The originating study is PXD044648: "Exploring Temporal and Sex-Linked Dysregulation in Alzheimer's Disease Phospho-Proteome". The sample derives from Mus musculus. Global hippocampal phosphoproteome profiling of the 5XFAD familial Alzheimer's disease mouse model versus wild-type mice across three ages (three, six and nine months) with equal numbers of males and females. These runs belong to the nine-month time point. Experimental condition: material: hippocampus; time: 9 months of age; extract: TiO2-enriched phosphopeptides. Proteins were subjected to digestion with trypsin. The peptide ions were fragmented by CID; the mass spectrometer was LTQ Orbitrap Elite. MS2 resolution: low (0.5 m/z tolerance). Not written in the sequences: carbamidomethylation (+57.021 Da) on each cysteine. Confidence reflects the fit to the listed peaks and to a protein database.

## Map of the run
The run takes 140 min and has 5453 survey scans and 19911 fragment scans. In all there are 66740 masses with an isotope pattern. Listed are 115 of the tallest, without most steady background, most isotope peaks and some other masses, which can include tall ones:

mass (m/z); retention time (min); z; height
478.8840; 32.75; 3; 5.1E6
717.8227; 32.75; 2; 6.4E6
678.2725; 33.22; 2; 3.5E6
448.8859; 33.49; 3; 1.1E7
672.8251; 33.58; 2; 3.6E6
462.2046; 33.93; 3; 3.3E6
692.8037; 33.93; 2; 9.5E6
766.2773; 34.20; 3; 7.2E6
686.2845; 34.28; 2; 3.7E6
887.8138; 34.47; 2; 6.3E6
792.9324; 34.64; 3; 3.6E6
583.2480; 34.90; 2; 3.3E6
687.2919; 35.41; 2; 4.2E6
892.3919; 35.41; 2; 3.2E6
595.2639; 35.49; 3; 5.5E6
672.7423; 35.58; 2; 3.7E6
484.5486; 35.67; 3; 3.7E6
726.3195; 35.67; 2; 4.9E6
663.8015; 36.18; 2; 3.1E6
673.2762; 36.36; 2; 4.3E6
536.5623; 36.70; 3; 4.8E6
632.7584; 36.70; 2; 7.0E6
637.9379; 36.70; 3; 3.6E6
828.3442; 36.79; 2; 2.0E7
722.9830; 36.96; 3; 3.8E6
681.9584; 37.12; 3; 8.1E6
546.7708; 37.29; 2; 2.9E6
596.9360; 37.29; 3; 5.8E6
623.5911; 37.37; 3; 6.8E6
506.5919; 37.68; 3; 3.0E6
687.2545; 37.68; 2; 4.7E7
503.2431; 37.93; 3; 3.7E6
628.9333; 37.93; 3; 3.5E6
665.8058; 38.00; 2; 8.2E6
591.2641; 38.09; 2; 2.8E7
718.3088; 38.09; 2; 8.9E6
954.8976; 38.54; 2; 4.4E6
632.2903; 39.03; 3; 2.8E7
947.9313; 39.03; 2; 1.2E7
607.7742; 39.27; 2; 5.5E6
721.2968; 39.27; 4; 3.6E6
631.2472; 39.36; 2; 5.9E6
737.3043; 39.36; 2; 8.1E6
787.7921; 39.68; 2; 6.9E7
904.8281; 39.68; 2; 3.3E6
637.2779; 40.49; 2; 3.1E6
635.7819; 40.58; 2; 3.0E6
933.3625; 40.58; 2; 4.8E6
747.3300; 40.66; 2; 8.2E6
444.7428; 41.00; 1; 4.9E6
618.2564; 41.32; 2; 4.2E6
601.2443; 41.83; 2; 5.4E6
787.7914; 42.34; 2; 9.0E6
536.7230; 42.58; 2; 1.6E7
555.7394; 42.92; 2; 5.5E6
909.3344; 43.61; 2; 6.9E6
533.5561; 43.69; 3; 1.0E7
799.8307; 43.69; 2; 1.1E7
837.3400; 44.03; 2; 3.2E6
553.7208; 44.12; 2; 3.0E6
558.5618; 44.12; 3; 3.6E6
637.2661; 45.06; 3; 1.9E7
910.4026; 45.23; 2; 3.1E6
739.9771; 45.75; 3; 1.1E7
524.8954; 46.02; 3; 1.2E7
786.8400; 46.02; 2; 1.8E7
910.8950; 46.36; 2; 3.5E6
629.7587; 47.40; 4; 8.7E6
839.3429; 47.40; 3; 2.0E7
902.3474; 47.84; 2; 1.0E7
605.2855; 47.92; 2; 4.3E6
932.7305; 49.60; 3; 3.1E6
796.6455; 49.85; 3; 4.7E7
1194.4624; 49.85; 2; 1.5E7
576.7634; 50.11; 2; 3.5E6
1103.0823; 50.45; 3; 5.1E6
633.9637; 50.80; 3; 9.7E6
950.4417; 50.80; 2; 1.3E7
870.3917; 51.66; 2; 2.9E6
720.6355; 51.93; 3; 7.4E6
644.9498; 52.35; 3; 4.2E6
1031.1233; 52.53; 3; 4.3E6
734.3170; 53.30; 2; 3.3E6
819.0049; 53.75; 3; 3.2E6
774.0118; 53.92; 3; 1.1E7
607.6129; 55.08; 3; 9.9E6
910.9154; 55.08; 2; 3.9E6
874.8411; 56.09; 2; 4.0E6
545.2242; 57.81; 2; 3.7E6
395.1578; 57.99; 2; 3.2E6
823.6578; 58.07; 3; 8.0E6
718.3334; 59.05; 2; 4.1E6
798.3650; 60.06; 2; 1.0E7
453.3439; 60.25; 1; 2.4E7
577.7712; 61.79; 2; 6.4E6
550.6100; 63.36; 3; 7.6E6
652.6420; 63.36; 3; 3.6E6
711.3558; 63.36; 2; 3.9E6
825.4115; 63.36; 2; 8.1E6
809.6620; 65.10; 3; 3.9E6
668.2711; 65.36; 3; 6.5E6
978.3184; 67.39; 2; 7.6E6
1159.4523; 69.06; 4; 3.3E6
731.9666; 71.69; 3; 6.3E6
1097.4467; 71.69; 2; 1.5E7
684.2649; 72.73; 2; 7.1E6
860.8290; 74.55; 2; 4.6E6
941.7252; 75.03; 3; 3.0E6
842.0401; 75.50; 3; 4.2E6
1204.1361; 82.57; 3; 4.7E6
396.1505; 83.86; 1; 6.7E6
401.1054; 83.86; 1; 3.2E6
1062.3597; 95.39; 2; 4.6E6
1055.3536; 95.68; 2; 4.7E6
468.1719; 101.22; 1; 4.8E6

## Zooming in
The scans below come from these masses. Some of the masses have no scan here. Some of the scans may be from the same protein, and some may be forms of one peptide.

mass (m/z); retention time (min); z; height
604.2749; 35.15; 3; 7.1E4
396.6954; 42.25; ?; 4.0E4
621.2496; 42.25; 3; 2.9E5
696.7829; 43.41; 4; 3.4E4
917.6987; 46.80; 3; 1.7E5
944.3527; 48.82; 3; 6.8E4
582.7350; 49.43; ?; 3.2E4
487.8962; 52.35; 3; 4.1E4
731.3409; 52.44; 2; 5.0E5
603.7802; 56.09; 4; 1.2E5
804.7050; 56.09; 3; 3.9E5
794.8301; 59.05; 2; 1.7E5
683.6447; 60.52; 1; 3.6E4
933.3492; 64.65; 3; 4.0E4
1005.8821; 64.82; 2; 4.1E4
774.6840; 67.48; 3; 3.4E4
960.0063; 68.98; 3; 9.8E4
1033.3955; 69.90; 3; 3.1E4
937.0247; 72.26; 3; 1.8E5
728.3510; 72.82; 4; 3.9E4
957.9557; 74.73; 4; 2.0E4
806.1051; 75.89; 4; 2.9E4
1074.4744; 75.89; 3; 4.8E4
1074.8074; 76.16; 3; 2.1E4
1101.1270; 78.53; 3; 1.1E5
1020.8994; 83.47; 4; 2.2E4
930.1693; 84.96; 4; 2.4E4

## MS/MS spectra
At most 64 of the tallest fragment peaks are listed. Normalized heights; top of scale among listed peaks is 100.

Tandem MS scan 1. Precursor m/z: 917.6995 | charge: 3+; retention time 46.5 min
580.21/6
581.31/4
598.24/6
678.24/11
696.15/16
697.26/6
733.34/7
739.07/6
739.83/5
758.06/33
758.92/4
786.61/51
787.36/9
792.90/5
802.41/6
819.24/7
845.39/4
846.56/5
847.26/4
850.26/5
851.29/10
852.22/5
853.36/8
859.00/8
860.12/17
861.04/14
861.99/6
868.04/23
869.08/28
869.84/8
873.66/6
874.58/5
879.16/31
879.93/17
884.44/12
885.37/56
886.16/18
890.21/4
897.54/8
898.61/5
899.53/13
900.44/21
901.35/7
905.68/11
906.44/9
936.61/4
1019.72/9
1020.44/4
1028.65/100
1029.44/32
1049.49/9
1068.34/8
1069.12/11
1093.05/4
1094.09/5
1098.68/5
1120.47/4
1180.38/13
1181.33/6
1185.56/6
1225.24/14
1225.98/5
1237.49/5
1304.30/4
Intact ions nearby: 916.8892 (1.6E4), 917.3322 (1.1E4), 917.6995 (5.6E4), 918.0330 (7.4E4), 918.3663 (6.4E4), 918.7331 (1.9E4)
Annotation: y7 (733.34); y10 (1120.47); y14 2+ (758.06); y15 2+ (786.61); y17 2+ (879.16); y20 2+ (1028.65); y21 2+ (1093.05); b6 (696.15); b11 (1180.38); b12 (1237.49); y8-NH3 (845.39); b6-H3PO4 (598.24); b6-H2O (678.24); precursor-H3PO4 3+ (885.37); b6 isotope (697.26); b11 isotope (1181.33)
Candidates, best first:
1. NST[Phospho]PSEPDSGQGPPAEEEEGEEEAAK (prob. 55%)
2. NS[Phospho]TPSEPDSGQGPPAEEEEGEEEAAK (prob. 30%)
3. NSTPS[Phospho]EPDSGQGPPAEEEEGEEEAAK (prob. 5%)
The doubt is over which residue is modified.
From: Hepatoma-derived growth factor (Hdgf, P51859)

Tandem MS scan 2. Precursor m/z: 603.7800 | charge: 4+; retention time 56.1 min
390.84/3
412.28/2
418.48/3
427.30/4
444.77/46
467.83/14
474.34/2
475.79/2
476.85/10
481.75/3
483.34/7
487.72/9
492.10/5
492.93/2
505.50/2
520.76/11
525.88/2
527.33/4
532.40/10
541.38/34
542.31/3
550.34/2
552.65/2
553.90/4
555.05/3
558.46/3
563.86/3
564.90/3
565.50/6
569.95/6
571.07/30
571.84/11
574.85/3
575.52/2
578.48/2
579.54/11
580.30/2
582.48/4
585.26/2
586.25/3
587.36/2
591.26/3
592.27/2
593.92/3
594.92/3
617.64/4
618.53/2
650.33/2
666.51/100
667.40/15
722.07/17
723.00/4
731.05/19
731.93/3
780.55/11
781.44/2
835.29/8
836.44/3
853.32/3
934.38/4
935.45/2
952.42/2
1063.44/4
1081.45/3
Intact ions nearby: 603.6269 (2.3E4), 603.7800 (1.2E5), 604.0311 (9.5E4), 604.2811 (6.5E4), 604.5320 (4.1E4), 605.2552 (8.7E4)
Annotation: y5 (527.33); y10 2+ (582.48); y12 2+ (666.51); y12 3+ (444.77); y13 2+ (731.05); y13 3+ (487.72); y14 3+ (520.76); b7 (853.32); b8 (952.42); b8 2+ (476.85); b9 (1081.45); b9 2+ (541.38); b5-H3PO4 (571.07); b7-H2O (835.29); b8-H2O 2+ (467.83); b9-H2O (1063.44); b9-H2O 2+ (532.40); y13-H2O 2+ or b6-H2O (722.07); y7 or y14 2+ (780.55); precursor-H3PO4 4+ (579.54); b7-H2O isotope (836.44)
Candidates, best first:
1. ESS[Phospho]REALVEPASES[Phospho]PRPALAR (prob. 45%)
2. ES[Phospho]SREALVEPASES[Phospho]PRPALAR (prob. 45%)
The doubt is over which residue is modified.
From: Na(+)/H(+) exchange regulatory cofactor NHE-RF1 (Nherf1, P70441)

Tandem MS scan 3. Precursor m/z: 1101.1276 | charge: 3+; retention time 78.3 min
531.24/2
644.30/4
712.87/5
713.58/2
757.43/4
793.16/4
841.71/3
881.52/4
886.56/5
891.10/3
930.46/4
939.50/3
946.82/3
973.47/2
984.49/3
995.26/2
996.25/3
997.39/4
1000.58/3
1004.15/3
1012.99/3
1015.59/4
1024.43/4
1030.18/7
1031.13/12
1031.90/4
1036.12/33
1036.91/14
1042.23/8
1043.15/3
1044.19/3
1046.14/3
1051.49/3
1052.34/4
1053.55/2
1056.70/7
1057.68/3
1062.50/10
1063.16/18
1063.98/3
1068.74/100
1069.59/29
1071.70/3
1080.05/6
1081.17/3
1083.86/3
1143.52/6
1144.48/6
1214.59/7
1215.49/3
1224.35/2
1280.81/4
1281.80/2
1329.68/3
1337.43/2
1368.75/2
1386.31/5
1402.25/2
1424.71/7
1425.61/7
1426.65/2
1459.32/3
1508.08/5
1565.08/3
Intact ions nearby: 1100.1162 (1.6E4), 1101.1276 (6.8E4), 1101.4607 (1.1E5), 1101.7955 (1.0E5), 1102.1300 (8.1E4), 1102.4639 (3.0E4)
Annotation: y4 (531.24); y5 (644.30); y6 (757.43); y7 (886.56); y8 (1015.59); y9 (1143.52); y10 (1214.59); y12 (1424.71); y12 2+ (712.87); y16 2+ (984.49); b17-H3PO4 2+ (995.26); b17-NH3 2+ (1036.12); b18-H3PO4 2+ (1031.13); precursor-H3PO4 3+ (1068.74); y10 isotope (1215.49); y12 isotope (1425.61)
Candidates, best first:
1. SVVNS[Phospho]PHHS[Phospho]TQS[Phospho]DTCPLAQEEILEINR (prob. 20%)
2. S[Phospho]VVNS[Phospho]PHHSTQS[Phospho]DTCPLAQEEILEINR (prob. 15%)
3. SVVNS[Phospho]PHHST[Phospho]QS[Phospho]DTCPLAQEEILEINR (prob. 10%)
4. SVVNS[Phospho]PHHSTQS[Phospho]DT[Phospho]CPLAQEEILEINR (prob. 5%)
5. anything else (prob. 50%)
The doubt is over which residue is modified.
From: Voltage-gated potassium channel KCNC1 (Kcnc1, P15388), if the peptide is right

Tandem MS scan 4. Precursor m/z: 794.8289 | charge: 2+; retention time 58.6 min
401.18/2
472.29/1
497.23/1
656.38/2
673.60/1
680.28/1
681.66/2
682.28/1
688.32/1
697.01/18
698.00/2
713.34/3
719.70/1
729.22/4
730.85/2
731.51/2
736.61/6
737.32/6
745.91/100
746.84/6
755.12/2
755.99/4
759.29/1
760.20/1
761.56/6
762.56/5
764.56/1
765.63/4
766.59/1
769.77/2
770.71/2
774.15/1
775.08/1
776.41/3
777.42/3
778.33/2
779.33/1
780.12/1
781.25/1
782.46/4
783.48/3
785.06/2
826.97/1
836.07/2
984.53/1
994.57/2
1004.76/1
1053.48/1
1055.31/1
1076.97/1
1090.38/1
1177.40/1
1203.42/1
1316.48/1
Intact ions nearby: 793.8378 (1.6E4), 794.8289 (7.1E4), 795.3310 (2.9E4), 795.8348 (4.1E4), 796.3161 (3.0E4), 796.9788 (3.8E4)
Annotation: y7 (713.34); y8-H3PO4 (782.46); b8-H3PO4 (497.23); b15-H3PO4 (1090.38); b16-H3PO4 (1203.42); b17-H3PO4 (1316.48); precursor-H3PO4 2+ (745.91)
Candidates, best first:
1. AGGGAGGS[Phospho]GGS[Phospho]GPSAILR (prob. 70%)
2. AGGGAGGS[Phospho]GGSGPS[Phospho]AILR (prob. 25%)
The doubt is over which residue is modified.
From: Voltage-dependent calcium channel gamma-8 subunit (Cacng8, Q8VHW2)

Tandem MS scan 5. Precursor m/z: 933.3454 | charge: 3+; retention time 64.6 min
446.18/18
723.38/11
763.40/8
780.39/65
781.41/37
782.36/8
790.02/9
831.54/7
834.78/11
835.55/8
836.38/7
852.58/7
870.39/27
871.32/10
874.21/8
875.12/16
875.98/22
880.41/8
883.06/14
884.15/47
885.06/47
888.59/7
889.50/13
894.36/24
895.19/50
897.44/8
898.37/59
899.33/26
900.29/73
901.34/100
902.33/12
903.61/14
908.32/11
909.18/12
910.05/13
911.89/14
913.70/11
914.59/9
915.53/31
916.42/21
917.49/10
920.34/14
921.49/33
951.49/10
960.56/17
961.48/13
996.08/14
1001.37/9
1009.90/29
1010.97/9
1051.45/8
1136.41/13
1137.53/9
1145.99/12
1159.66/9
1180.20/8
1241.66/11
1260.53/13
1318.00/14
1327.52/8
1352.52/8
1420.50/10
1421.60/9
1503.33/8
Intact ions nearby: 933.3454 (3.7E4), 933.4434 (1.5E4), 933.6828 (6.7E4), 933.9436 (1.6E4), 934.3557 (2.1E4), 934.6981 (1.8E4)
Annotation: y6 (723.38); y7 (780.39); y10 (1051.45); y15 2+ (834.78); b13 (1503.33); b15 2+ (874.21); b17 2+ (960.56); b18 2+ (1009.90); b21 2+ (1145.99); y7-NH3 (763.40); b16-H3PO4 2+ (883.06); b17-H2O 2+ (951.49); y7 isotope (781.41)
Candidates, best first:
1. NEEDS[Phospho]EGSSDEDEDEDGVGNTTFLK (prob. 55%)
2. NEEDSEGS[Phospho]SDEDEDEDGVGNTTFLK (prob. 20%)
3. NEEDSEGSS[Phospho]DEDEDEDGVGNTTFLK (prob. 15%)
The doubt is over which residue is modified.
From: Eukaryotic translation initiation factor 3 subunit C (Eif3c, Q8R1B4)

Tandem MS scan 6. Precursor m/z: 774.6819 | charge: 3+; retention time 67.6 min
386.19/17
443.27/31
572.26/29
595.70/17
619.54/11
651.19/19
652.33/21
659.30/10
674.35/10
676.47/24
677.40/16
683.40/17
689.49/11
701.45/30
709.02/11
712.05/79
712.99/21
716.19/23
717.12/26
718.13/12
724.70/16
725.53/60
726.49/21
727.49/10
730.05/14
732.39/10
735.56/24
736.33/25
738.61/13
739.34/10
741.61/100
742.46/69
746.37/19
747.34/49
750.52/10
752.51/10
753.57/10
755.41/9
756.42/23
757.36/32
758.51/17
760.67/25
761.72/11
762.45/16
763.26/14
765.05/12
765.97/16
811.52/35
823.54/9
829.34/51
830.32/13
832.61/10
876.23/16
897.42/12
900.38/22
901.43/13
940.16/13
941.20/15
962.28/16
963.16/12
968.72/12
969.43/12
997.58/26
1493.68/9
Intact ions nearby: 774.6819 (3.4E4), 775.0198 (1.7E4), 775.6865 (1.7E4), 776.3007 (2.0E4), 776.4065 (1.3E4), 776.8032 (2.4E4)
Annotation: y4 (386.19); y5 (443.27); y6 (572.26); y9 (829.34); y10 (900.38); b12 2+ (676.47); b13 2+ (712.05); b14 (1493.68); b14 2+ (747.34); b16 2+ (811.52); b20 2+ (997.58); b16-H3PO4 2+ (762.45); precursor-H3PO4 3+ (741.61); y9 isotope (830.32); y10 isotope (901.43)
Candidates, best first:
1. YAQLGPSS[Phospho]PEQLAAGAEEGGGPR (prob. 55%)
2. YAQLGPS[Phospho]SPEQLAAGAEEGGGPR (prob. 35%)
The doubt is over which residue is modified.
From: Transcriptional regulator protein Pur-beta (Purb, O35295)

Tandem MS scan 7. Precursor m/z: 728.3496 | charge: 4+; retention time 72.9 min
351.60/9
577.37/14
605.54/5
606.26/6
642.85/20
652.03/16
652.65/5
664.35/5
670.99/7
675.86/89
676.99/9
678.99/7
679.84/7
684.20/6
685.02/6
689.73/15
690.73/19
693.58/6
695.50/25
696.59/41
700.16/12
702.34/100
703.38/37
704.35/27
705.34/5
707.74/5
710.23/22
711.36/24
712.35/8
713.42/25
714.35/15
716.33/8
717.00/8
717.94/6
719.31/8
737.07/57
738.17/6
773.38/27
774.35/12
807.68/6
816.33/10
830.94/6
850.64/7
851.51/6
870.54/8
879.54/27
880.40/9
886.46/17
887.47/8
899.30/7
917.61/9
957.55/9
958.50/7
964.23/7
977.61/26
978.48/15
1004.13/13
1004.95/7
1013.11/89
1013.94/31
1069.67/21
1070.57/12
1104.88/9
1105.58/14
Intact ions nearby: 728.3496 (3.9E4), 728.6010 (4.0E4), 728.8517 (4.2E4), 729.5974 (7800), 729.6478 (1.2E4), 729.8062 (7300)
Annotation: y6 (702.34); y7 (773.38); y8 (886.46); y9 (957.55); y14 2+ (689.73); b18 2+ (977.61); b19 2+ (1013.11); b20 2+ (1069.67); b19-H3PO4 2+ (964.23); b19-H2O 2+ (1004.13); y11 2+ or b10 2+ (577.37); b16 2+ or y17 2+ (879.54); b22-H3PO4 2+ or b21 2+ (1104.88); y6 isotope (703.38); y7 isotope (774.35); y8 isotope (887.47)
Candidates, best first:
1. SEEETS[Phospho]PLVTHQNPAGPVAIAPELESK (prob. 60%)
2. S[Phospho]EEETSPLVTHQNPAGPVAIAPELESK (prob. 20%)
3. SEEET[Phospho]SPLVTHQNPAGPVAIAPELESK (prob. 10%)
The doubt is over which residue is modified.
From: Neutral amino acid transporter A (Slc1a4, O35874)

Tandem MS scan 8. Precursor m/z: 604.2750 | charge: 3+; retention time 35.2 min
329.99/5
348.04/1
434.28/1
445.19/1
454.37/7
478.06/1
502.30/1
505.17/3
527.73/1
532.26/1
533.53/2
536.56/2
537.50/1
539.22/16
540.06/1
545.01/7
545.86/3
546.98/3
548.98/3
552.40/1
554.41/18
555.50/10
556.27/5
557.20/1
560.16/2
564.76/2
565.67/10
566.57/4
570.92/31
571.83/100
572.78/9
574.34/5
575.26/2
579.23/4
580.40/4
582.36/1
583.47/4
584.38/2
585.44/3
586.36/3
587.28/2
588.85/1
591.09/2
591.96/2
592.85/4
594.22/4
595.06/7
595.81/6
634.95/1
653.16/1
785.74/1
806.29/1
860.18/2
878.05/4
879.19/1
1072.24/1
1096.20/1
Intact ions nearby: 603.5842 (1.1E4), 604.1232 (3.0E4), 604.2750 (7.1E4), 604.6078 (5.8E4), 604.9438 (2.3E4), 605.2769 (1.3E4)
Annotation: -
Candidates, best first: unknown

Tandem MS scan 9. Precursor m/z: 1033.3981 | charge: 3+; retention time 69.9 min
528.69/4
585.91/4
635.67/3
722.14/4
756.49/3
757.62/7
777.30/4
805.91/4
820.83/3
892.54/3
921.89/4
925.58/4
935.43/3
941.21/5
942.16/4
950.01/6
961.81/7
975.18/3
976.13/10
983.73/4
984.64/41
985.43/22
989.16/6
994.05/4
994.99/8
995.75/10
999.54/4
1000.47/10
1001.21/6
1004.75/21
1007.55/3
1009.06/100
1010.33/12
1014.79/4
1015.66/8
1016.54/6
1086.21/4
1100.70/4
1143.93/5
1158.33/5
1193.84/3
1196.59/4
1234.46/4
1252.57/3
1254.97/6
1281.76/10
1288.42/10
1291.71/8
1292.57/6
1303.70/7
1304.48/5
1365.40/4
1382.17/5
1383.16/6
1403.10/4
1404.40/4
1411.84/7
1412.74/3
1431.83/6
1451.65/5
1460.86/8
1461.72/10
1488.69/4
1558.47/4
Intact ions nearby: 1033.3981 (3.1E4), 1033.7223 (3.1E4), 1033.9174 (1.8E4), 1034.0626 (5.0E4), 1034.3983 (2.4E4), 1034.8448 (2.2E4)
Annotation: y10 (1158.33); y14 (1558.47); y25 2+ (1291.71); y26 2+ (1382.17); b8 (941.21); b24 2+ (1303.70); b28 2+ (1460.86); b15-H3PO4 2+ (722.14); b16-H3PO4 2+ (757.62); b19-H3PO4 2+ (921.89); b28-H3PO4 2+ (1411.84); a9 (1010.33)
Candidates, best first:
1. S[Phospho]PAT[Phospho]PQAKPDGAAGMAAEEEEDEYSGGLC (prob. 85%)
2. anything else (prob. 15%)
From: Gamma-soluble NSF attachment protein (Napg, Q9CWZ7)

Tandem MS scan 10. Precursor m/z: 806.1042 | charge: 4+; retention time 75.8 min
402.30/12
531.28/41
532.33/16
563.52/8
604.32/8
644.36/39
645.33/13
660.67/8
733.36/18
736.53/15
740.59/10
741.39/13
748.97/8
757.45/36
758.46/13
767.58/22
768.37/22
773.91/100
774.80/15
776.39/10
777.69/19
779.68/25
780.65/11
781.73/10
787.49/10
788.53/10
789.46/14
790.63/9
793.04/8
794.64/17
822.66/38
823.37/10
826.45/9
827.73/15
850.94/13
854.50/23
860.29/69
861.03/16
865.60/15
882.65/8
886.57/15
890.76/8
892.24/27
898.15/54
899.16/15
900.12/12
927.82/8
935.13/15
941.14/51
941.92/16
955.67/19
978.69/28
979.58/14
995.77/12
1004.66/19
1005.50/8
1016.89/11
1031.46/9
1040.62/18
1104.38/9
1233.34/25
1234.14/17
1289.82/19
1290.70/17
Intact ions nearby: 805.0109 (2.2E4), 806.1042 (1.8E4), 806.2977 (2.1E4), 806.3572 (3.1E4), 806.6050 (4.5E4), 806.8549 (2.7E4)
Annotation: y3 (402.30); y4 (531.28); y5 (644.36); y6 (757.45); y7 (886.57); y13 2+ (793.04); b17 2+ (1004.66); b19 2+ (1104.38); b19 3+ (736.53); b21 2+ (1233.34); b21 3+ (822.66); b22 2+ (1289.82); b22 3+ (860.29); b23 3+ (898.15); b24 3+ (941.14); b25 3+ (978.69); b17-H3PO4 2+ (955.67); y4 isotope (532.33); y5 isotope (645.33); y6 isotope (758.46)
Candidates, best first:
1. SVVNS[Phospho]PHHSTQS[Phospho]DTCPLAQEEILEINR (prob. 20%)
2. S[Phospho]VVNS[Phospho]PHHSTQSDTCPLAQEEILEINR (prob. 15%)
3. SVVNS[Phospho]PHHS[Phospho]TQSDTCPLAQEEILEINR (prob. 15%)
4. SVVNS[Phospho]PHHSTQSDT[Phospho]CPLAQEEILEINR (prob. 10%)
5. anything else (prob. 40%)
The doubt is over which residue is modified.
From: Voltage-gated potassium channel KCNC1 (Kcnc1, P15388), if the peptide is right

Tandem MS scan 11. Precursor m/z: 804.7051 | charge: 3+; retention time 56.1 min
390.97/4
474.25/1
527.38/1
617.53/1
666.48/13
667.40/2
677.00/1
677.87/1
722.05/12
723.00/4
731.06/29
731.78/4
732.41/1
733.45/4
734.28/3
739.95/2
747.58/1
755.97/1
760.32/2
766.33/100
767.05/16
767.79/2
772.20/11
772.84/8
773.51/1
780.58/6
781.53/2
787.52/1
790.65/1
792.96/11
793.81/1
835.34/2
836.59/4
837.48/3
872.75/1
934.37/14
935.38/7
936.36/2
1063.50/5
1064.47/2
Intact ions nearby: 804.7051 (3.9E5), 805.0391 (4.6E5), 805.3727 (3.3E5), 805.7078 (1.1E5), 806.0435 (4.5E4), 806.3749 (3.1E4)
Annotation: y7 2+ (390.97); y13 2+ (731.06); b13 2+ (733.45); y14-H3PO4 2+ (731.78); b9-H2O (1063.50); y12 2+ or y6-NH3 (666.48); y13-H2O 2+ or b6-H2O (722.05); b8-H2O or b16-H2O 2+ (934.37); precursor-H3PO4 3+ (772.20); b9-H2O isotope (1064.47)
Candidates, best first:
1. ESS[Phospho]REALVEPASES[Phospho]PRPALAR (prob. 45%)
2. ES[Phospho]SREALVEPASES[Phospho]PRPALAR (prob. 40%)
3. anything else (prob. 15%)
The doubt is over which residue is modified.
From: Na(+)/H(+) exchange regulatory cofactor NHE-RF1 (Nherf1, P70441)

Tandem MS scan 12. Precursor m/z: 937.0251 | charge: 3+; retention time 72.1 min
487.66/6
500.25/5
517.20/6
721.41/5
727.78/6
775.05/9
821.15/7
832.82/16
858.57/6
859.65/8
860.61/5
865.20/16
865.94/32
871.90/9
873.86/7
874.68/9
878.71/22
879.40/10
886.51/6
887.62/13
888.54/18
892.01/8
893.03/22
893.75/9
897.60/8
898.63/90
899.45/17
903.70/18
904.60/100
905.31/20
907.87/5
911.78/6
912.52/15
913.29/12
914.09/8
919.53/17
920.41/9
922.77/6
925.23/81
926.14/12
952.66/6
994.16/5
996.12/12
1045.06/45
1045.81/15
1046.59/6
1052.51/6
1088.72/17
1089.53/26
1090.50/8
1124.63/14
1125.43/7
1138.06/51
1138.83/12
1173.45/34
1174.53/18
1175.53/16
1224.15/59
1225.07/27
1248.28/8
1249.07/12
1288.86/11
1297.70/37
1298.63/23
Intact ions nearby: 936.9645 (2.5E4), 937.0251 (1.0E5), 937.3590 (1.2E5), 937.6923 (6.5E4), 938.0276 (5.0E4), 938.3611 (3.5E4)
Annotation: y8 2+ (487.66); y12 2+ (775.05); y16 2+ (1045.06); y17 2+ (1138.06); y18 2+ (1173.45); y19 2+ (1224.15); y20 2+ (1297.70); b6 (721.41); y15-H3PO4 2+ (912.52); y16-H3PO4 2+ (996.12); y18-H3PO4 2+ (1124.63); b8-H3PO4 (919.53); y13 2+ or y20-H3PO4 3+ (832.82); precursor-H3PO4 3+ (904.60); b8-H3PO4 isotope (920.41)
Candidates, best first:
1. NTFTAWS[Phospho]EEDS[Phospho]DYEIDDRDVNK (prob. 65%)
2. NTFTAWSEEDS[Phospho]DY[Phospho]EIDDRDVNK (prob. 20%)
3. NTFTAWS[Phospho]EEDSDY[Phospho]EIDDRDVNK (prob. 10%)
The doubt is over which residue is modified.
From: La-related protein 1 (Larp1, Q6ZQ58)

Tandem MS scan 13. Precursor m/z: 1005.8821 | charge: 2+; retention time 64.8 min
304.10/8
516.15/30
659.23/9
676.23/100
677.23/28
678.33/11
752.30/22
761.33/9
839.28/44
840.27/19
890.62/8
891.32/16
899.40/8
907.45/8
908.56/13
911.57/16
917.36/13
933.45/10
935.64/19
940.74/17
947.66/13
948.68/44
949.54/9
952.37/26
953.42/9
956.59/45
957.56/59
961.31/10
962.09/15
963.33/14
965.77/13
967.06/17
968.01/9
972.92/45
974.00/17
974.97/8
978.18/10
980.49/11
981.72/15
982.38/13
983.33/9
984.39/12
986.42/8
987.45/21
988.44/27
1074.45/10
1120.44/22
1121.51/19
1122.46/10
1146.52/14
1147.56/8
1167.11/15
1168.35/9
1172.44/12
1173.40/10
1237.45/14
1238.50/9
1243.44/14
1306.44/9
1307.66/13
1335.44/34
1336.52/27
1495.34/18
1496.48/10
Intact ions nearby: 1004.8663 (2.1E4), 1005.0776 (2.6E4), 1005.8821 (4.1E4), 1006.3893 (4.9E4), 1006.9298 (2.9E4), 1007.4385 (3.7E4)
Annotation: y2 (304.10); y4 (516.15); y5 (676.23); y6 (839.28); y7 (952.37); y9 (1120.44); b7 (891.32); b10 (1172.44); b11 (1335.44); b12 (1495.34); y5-NH3 (659.23); b9-H3PO4 (961.31); b10-H3PO4 (1074.45); b11-H3PO4 (1237.45); precursor-H3PO4 2+ (956.59); y5 isotope (677.23); y6 isotope (840.27); y7 isotope (953.42); y9 isotope (1121.51); b10 isotope (1173.40); b11-H3PO4 isotope (1238.50); b11 isotope (1336.52); b12 isotope (1496.48)
Candidates, best first:
1. GDIYCS[Phospho]DPALYCPDER (prob. 99%)
From: Brain-enriched guanylate kinase-associated protein (Begain, Q68EF6)

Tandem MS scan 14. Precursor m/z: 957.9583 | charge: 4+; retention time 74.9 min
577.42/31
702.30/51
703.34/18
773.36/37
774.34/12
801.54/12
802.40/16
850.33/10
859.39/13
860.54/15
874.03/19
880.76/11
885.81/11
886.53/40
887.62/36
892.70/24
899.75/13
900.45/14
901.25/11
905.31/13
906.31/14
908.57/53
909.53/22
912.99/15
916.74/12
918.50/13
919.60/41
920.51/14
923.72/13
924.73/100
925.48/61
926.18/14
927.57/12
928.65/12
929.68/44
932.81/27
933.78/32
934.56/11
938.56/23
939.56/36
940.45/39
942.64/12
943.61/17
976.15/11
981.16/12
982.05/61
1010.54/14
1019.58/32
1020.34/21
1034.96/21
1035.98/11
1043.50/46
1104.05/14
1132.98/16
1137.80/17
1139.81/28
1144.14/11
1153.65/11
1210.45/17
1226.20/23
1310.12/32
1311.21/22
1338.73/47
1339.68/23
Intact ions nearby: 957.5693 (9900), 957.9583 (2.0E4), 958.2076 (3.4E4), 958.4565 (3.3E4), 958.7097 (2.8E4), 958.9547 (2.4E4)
Annotation: y6 (702.30); y7 (773.36); y8 (886.53); y11 (1153.65); y11 2+ (577.42); y31 3+ (1139.81); b8 (919.60); b21 2+ (1226.20); b23 2+ (1310.12); b24 2+ (1338.73); b27 3+ (982.05); b28 3+ (1019.58); b9-H3PO4 (908.57); precursor-H3PO4 4+ (933.78); y6 isotope (703.34); y7 isotope (774.34); b9-H3PO4 isotope (909.53); b8 isotope (920.51)
Candidates, best first:
1. VEAIPNS[Phospho]KSEEETS[Phospho]PLVTHQNPAGPVAIAPELESK (prob. 35%)
2. VEAIPNSKS[Phospho]EEETS[Phospho]PLVTHQNPAGPVAIAPELESK (prob. 20%)
3. VEAIPNSKSEEET[Phospho]S[Phospho]PLVTHQNPAGPVAIAPELESK (prob. 10%)
4. VEAIPNSKSEEETS[Phospho]PLVT[Phospho]HQNPAGPVAIAPELESK (prob. 5%)
5. anything else (prob. 30%)
The doubt is over which residue is modified.
From: Neutral amino acid transporter A (Slc1a4, O35874), if the peptide is right

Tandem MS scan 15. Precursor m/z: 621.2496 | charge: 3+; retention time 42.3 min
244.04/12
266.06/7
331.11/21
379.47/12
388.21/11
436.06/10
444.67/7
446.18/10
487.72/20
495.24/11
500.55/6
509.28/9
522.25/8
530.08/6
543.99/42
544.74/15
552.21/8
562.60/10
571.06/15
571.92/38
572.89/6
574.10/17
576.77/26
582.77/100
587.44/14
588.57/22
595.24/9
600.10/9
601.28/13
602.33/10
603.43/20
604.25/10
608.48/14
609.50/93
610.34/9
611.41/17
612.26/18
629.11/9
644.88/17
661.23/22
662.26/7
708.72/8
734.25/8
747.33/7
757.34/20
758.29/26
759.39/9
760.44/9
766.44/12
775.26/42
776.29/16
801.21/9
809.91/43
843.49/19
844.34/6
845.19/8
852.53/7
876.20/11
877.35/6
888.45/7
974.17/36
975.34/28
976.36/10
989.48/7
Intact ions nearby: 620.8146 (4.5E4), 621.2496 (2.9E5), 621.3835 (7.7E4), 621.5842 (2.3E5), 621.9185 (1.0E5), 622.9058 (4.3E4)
Annotation: y2 (244.04); y3 (331.11); y4 (446.18); y6 (661.23); y7 (775.26); y7 2+ (388.21); y8 (888.45); y8 2+ (444.67); y9 2+ (509.28); b6 (629.11); b8 (845.19); b9 (974.17); b9 2+ (487.72); b10 2+ (543.99); b11 2+ (601.28); b12 2+ (644.88); b13 2+ (708.72); b14 2+ (766.44); b15 2+ (809.91); y7-NH3 (758.29); b6-H3PO4 2+ (266.06); b8-H3PO4 (747.33); b9-H3PO4 (876.20); b10-H3PO4 2+ (495.24); b11-H3PO4 2+ (552.21); y5 or y10 2+ (574.10); b14-H2O 2+ or y7-H2O (757.34); precursor-H3PO4 3+ (588.57); y6 isotope (662.26); y7-NH3 isotope (759.39); y7 isotope (776.29); b9-H3PO4 isotope (877.35); b9 isotope (975.34)
Candidates, best first:
1. S[Phospho]ASSDTSEELNSQDSPK (prob. 30%)
2. SASS[Phospho]DTSEELNSQDSPK (prob. 30%)
3. SAS[Phospho]SDTSEELNSQDSPK (prob. 25%)
4. SASSDT[Phospho]SEELNSQDSPK (prob. 5%)
The doubt is over which residue is modified.
From: Na(+)/H(+) exchange regulatory cofactor NHE-RF1 (Nherf1, P70441)

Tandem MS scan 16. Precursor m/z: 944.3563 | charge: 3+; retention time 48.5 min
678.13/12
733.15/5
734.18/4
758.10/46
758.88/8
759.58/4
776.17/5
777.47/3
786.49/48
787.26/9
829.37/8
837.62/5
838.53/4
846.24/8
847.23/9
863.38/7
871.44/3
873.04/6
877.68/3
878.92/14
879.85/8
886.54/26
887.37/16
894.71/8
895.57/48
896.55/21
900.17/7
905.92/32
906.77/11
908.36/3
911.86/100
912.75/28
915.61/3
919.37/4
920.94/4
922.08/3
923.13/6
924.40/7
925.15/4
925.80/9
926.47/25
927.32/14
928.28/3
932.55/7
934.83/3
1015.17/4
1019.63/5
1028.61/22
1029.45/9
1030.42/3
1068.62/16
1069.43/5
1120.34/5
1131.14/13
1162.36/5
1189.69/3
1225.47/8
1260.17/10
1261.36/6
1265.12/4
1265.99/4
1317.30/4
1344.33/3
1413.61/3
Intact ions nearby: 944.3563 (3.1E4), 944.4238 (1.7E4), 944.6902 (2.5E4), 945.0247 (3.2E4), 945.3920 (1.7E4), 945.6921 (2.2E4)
Annotation: y10 (1120.34); y14 2+ (758.10); y15 2+ (786.49); y17 2+ (878.92); y20 2+ (1028.61); b6 (776.17); b11 (1260.17); b12 (1317.30); b17 2+ (920.94); b6-H3PO4 (678.13); b11-H3PO4 (1162.36); b14-H3PO4 (1413.61); b16-H2O 2+ (847.23); precursor-H3PO4 3+ (911.86); b11 isotope (1261.36)
Candidates, best first:
1. NS[Phospho]T[Phospho]PSEPDSGQGPPAEEEEGEEEAAK (prob. 40%)
2. NST[Phospho]PS[Phospho]EPDSGQGPPAEEEEGEEEAAK (prob. 25%)
3. NS[Phospho]TPS[Phospho]EPDSGQGPPAEEEEGEEEAAK (prob. 15%)
4. anything else (prob. 20%)
The doubt is over which residue is modified.
From: Hepatoma-derived growth factor (Hdgf, P51859), if the peptide is right

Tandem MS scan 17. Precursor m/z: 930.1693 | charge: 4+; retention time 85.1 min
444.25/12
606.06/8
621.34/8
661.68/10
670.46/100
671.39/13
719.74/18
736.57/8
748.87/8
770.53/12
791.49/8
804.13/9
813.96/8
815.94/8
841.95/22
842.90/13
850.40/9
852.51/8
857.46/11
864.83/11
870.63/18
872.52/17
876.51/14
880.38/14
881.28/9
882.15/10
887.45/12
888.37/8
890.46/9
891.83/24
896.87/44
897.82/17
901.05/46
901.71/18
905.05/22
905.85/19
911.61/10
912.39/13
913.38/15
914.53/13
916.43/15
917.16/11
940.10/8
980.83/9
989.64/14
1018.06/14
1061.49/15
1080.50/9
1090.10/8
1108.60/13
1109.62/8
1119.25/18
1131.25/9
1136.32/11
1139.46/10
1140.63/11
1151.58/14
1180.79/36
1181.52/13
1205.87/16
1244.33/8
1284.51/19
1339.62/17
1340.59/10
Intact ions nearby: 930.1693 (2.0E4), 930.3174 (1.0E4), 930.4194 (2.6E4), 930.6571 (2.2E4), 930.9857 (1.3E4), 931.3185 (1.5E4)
Annotation: y9 (887.45); y9 2+ (444.25); y13 (1339.62); y13 2+ (670.46); y15 2+ (770.53); y20 2+ (1018.06); y21 2+ (1061.49); y22 2+ (1119.25); b11 (1136.32); b18 2+ (890.46); b19 2+ (940.10); b20 2+ (989.64); b24-H2O 2+ (1180.79); y9 isotope (888.37)
Candidates, best first:
1. VGLVEDS[Phospho]PSTAGDGDDSPVVSLTVPSTS[Phospho]PPSSSGLSR selected as M+1 (prob. 50%)
2. VGLVEDSPS[Phospho]TAGDGDDSPVVSLTVPSTS[Phospho]PPSSSGLSR selected as M+1 (prob. 10%)
3. VGLVEDS[Phospho]PSTAGDGDDSPVVSLTVPST[Phospho]SPPSSSGLSR selected as M+1 (prob. 5%)
4. VGLVEDS[Phospho]PSTAGDGDDSPVVSLTVPS[Phospho]TSPPSSSGLSR selected as M+1 (prob. 5%)
5. anything else (prob. 30%)
The doubt is over which residue is modified.
From: Phosphofurin acidic cluster sorting protein 1 (Pacs1, Q8K212), if the peptide is right

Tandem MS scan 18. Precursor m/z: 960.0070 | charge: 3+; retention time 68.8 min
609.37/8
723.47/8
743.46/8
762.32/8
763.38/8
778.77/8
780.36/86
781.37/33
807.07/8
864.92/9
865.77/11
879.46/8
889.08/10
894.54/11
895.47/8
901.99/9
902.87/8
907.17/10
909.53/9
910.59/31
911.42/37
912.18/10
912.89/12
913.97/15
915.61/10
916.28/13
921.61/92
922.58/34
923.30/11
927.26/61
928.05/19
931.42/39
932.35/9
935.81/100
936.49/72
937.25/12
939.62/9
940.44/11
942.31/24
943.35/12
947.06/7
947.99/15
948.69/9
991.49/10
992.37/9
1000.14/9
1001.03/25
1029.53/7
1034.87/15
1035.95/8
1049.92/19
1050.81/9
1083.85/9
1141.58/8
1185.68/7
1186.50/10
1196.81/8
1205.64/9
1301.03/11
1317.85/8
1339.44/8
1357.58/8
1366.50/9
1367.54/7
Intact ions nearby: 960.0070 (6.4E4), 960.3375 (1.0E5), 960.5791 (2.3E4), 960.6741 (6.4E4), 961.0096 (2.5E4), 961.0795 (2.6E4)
Annotation: y5 (609.37); y6 (723.47); y7 (780.36); y8 (879.46); y9 (936.49); b11 (1339.44); b17 2+ (1000.14); b18 2+ (1049.92); b21 2+ (1185.68); b24 2+ (1366.50); y7-H2O (762.32); y7-NH3 (763.38); b13-H3PO4 2+ (743.46); b18-H3PO4 2+ (1001.03); b19-H3PO4 2+ (1029.53); b23-H2O 2+ (1301.03); b24-H2O 2+ (1357.58); precursor-H3PO4 3+ (927.26); y7 isotope (781.37)
Candidates, best first:
1. NEEDS[Phospho]EGSS[Phospho]DEDEDEDGVGNTTFLK (prob. 45%)
2. NEEDS[Phospho]EGS[Phospho]SDEDEDEDGVGNTTFLK (prob. 35%)
3. NEEDSEGS[Phospho]S[Phospho]DEDEDEDGVGNTTFLK (prob. 10%)
The doubt is over which residue is modified.
From: Eukaryotic translation initiation factor 3 subunit C (Eif3c, Q8R1B4)

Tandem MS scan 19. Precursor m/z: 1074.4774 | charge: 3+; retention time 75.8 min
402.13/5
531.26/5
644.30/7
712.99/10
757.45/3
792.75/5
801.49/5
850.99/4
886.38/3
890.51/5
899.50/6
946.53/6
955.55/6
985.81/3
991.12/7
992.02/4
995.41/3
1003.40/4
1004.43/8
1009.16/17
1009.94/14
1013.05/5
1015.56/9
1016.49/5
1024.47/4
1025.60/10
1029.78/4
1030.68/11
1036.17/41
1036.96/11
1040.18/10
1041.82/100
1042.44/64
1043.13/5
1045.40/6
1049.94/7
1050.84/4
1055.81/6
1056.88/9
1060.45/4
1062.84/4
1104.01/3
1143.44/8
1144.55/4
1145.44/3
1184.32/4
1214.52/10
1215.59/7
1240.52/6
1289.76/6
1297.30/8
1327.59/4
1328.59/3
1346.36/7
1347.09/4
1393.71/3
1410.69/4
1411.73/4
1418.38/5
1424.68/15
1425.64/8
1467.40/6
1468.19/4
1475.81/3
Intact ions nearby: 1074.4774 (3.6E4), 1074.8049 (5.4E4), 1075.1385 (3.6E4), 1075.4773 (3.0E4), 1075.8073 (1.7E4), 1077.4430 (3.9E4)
Annotation: y3 (402.13); y4 (531.26); y5 (644.30); y6 (757.45); y7 (886.38); y8 (1015.56); y9 (1143.44); y10 (1214.52); y11 (1327.59); y12 (1424.68); y12 2+ (712.99); y13 2+ (792.75); b9 (1025.60); b17 2+ (1004.43); b19 2+ (1104.01); b24 2+ (1410.69); y18-H3PO4 2+ (1049.94); b17-H3PO4 2+ (955.55); b18-H3PO4 2+ (991.12); b18-H2O 2+ (1030.68); b22-H3PO4 2+ (1240.52); b23-H3PO4 2+ (1297.30); b25-H3PO4 2+ (1418.38); b18 2+ or y17-NH3 2+ (1040.18); precursor-H3PO4 3+ (1041.82); y8 isotope (1016.49); y9 isotope (1144.55); y10 isotope (1215.59); y11 isotope (1328.59); y12 isotope (1425.64)
Candidates, best first:
1. SVVNS[Phospho]PHHSTQS[Phospho]DTCPLAQEEILEINR (prob. 35%)
2. SVVNS[Phospho]PHHS[Phospho]TQSDTCPLAQEEILEINR (prob. 15%)
3. SVVNS[Phospho]PHHST[Phospho]QSDTCPLAQEEILEINR (prob. 15%)
4. SVVNS[Phospho]PHHSTQSDT[Phospho]CPLAQEEILEINR (prob. 10%)
5. anything else (prob. 25%)
The doubt is over which residue is modified.
From: Voltage-gated potassium channel KCNC1 (Kcnc1, P15388), if the peptide is right

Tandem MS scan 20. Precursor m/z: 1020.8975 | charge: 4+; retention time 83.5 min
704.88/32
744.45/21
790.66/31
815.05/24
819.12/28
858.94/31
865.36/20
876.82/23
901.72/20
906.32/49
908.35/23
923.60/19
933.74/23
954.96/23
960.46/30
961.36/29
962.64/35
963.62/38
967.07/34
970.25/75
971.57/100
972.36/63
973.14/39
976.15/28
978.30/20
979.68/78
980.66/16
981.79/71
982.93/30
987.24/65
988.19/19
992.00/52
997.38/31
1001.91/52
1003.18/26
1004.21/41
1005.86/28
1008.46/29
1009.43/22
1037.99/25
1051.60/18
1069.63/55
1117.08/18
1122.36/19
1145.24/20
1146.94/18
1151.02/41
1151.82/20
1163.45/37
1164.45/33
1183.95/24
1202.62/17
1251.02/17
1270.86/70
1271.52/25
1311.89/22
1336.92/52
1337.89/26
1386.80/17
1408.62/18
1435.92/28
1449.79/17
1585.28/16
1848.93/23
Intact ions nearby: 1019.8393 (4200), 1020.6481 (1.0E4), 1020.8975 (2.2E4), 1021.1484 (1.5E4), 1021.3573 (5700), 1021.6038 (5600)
Annotation: y7 (865.36); y9 (1051.60); y15 2+ (790.66); y16 2+ (819.12); b7 (744.45); b9 (978.30); b12 (1163.45); y28-H2O 2+ (1449.79); b9-H2O (960.46); b20-H3PO4 2+ (987.24)
Candidates, best first:
1. DAEEALDSFGGAPLDNS[Phospho]ADDADADGPGDSGDGEDELEMTK selected as M+2 (prob. 35%)
2. DAEEALDSFGGAPLDN[Deamidated]S[Phospho]ADDADADGPGDSGDGEDELEMTK selected as M+1 (prob. 15%)
3. DAEEALDSFGGAPLDNSADDADADGPGDS[Phospho]GDGEDELEMTK selected as M+2 (prob. 5%)
4. anything else (prob. 45%)
From: Voltage-gated potassium channel KCNC1 (Kcnc1, P15388), if the peptide is right

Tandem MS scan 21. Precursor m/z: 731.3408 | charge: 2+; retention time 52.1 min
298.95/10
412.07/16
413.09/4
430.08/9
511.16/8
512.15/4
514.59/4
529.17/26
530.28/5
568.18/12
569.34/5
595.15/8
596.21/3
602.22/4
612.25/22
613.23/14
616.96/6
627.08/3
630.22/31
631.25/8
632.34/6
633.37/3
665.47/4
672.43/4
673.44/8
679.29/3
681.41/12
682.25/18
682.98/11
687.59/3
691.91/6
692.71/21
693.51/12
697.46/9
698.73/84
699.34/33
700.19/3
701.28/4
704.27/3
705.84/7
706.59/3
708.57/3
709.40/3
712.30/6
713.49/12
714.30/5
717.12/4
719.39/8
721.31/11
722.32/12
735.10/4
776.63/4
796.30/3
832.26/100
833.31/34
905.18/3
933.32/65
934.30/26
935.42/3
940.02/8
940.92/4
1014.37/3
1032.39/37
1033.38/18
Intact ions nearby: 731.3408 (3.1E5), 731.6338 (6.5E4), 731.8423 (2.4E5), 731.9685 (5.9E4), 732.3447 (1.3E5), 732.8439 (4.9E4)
Annotation: y5 (568.18); y7 (832.26); y8 (933.32); y9 (1032.39); b4 (430.08); b5 (529.17); b6 (630.22); y9-H2O (1014.37); b3-H2O (298.95); b4-H2O (412.07); b5-H2O (511.16); b6-H2O (612.25); b8-H3PO4 (796.30); a6 (602.22); precursor-H3PO4 2+ (682.25); precursor-H2O 2+ (722.32); b5 isotope (530.28); y5 isotope (569.34); b6 isotope (631.25); y7 isotope (833.31); y8 isotope (934.30); y9 isotope (1033.38)
Candidates, best first:
1. NDSIVTPS[Phospho]PPQAR (prob. 99%)
From: Mitochondrial fission factor (Mff, Q6PCP5)

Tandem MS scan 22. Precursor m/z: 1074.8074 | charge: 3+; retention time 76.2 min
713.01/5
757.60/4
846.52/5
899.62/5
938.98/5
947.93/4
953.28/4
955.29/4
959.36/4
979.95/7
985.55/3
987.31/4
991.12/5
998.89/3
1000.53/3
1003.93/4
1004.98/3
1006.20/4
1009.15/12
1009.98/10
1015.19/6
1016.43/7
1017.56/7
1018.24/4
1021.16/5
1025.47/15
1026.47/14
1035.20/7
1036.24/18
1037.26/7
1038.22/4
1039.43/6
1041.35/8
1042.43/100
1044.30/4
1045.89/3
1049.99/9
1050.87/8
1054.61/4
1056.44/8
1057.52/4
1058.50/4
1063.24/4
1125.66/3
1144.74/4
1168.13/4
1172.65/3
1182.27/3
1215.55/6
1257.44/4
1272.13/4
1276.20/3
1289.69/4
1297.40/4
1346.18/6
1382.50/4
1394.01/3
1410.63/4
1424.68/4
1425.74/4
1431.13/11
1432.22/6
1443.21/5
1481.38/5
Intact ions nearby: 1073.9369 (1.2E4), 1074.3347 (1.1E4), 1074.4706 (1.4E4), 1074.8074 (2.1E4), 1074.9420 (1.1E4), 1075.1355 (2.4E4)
Annotation: y6 (757.60); y12 (1424.68); b9 (1025.47); y18-H3PO4 2+ (1049.99); b18-H3PO4 2+ (991.12); y12 isotope (1425.74)
Candidates, best first:
1. SVVNS[Phospho]PHHSTQS[Phospho]DTCPLAQEEILEINR selected as M+1 (prob. 15%)
2. S[Phospho]VVNS[Phospho]PHHSTQSDTCPLAQEEILEINR selected as M+1 (prob. 15%)
3. SVVNS[Phospho]PHHS[Phospho]TQSDTCPLAQEEILEINR selected as M+1 (prob. 10%)
4. SVVNS[Phospho]PHHST[Phospho]QSDTCPLAQEEILEINR selected as M+1 (prob. 10%)
5. anything else (prob. 50%)
The doubt is over which residue is modified.
From: Voltage-gated potassium channel KCNC1 (Kcnc1, P15388), if the peptide is right

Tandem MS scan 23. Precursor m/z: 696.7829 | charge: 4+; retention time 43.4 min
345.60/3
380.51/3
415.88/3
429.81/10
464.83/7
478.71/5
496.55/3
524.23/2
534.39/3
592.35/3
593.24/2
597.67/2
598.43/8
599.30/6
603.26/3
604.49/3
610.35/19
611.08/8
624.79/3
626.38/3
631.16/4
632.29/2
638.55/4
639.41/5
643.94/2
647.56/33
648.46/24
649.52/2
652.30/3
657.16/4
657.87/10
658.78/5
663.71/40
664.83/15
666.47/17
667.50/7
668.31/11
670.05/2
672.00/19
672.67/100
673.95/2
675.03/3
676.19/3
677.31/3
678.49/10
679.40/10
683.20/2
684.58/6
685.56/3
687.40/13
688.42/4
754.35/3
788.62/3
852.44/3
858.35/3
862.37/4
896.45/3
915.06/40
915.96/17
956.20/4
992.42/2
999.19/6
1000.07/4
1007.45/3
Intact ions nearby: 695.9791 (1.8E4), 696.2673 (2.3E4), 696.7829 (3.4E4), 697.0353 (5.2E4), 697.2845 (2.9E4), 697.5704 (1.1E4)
Annotation: y4 (534.39); y8 (992.42); y15 2+ (915.06); y15 3+ (610.35); y17 3+ (666.47); b4 (524.23); b15 3+ (598.43); b8-H3PO4 (858.35); b8-H3PO4 2+ (429.81); b16-H3PO4 2+ (896.45); precursor-H3PO4 4+ (672.67)
Candidates, best first:
1. VTRS[Phospho]PS[Phospho]PAPQEEHSEPEMTEEEK (prob. 70%)
2. VT[Phospho]RSPS[Phospho]PAPQEEHSEPEMTEEEK (prob. 10%)
3. VT[Phospho]RS[Phospho]PSPAPQEEHSEPEMTEEEK (prob. 5%)
The doubt is over which residue is modified.
From: Arginine/serine-rich protein PNISR (Pnisr, A2AJT4)

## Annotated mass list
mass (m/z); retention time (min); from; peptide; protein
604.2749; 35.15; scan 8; no label; -
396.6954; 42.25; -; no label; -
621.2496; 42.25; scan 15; S[Phospho]ASSDTSEELNSQDSPK (site uncertain); Nherf1
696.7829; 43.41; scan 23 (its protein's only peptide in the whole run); VTRS[Phospho]PS[Phospho]PAPQEEHSEPEMTEEEK (site uncertain); Pnisr (rests on one peptide)
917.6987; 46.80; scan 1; NST[Phospho]PSEPDSGQGPPAEEEEGEEEAAK (site uncertain); Hdgf
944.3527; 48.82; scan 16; NS[Phospho]T[Phospho]PSEPDSGQGPPAEEEEGEEEAAK (only a guess); Hdgf, if the peptide is right
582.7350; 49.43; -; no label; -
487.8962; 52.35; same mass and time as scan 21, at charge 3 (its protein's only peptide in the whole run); NDSIVTPS[Phospho]PPQAR; Mff (rests on one peptide)
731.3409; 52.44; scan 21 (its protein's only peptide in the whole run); NDSIVTPS[Phospho]PPQAR; Mff (rests on one peptide)
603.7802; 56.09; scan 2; ESS[Phospho]REALVEPASES[Phospho]PRPALAR (site uncertain); Nherf1
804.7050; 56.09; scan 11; ESS[Phospho]REALVEPASES[Phospho]PRPALAR (site uncertain); Nherf1
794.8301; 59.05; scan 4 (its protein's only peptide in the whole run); AGGGAGGS[Phospho]GGS[Phospho]GPSAILR (site uncertain); Cacng8 (rests on one peptide)
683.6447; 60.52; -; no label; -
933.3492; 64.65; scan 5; NEEDS[Phospho]EGSSDEDEDEDGVGNTTFLK (site uncertain); Eif3c
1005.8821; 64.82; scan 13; GDIYCS[Phospho]DPALYCPDER; Begain
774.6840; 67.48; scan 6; YAQLGPSS[Phospho]PEQLAAGAEEGGGPR (site uncertain); Purb
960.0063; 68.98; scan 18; NEEDS[Phospho]EGSS[Phospho]DEDEDEDGVGNTTFLK (site uncertain); Eif3c
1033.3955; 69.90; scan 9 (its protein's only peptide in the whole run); S[Phospho]PAT[Phospho]PQAKPDGAAGMAAEEEEDEYSGGLC; Napg (rests on one peptide)
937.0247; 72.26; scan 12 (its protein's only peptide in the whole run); NTFTAWS[Phospho]EEDS[Phospho]DYEIDDRDVNK (site uncertain); Larp1 (rests on one peptide)
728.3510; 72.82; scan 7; SEEETS[Phospho]PLVTHQNPAGPVAIAPELESK (site uncertain); Slc1a4
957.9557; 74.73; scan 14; VEAIPNS[Phospho]KSEEETS[Phospho]PLVTHQNPAGPVAIAPELESK (only a guess); Slc1a4, if the peptide is right
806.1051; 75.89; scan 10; SVVNS[Phospho]PHHSTQS[Phospho]DTCPLAQEEILEINR (only a guess); Kcnc1, if the peptide is right
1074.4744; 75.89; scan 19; SVVNS[Phospho]PHHSTQS[Phospho]DTCPLAQEEILEINR (only a guess); Kcnc1, if the peptide is right
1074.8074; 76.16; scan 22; SVVNS[Phospho]PHHSTQS[Phospho]DTCPLAQEEILEINR selected as M+1 (only a guess); Kcnc1, if the peptide is right
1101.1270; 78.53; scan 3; SVVNS[Phospho]PHHS[Phospho]TQS[Phospho]DTCPLAQEEILEINR (only a guess); Kcnc1, if the peptide is right
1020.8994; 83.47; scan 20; DAEEALDSFGGAPLDNS[Phospho]ADDADADGPGDSGDGEDELEMTK selected as M+2 (only a guess); Kcnc1, if the peptide is right
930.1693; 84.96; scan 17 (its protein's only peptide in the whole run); VGLVEDS[Phospho]PSTAGDGDDSPVVSLTVPSTS[Phospho]PPSSSGLSR selected as M+1 (only a guess); Pacs1, if the peptide is right (rests on one peptide)

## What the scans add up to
- Scans 2, 11 and 15: 2 peptides of Na(+)/H(+) exchange regulatory cofactor NHE-RF1 (Nherf1, P70441). These scans cover residues 262-299 of its 355 residues.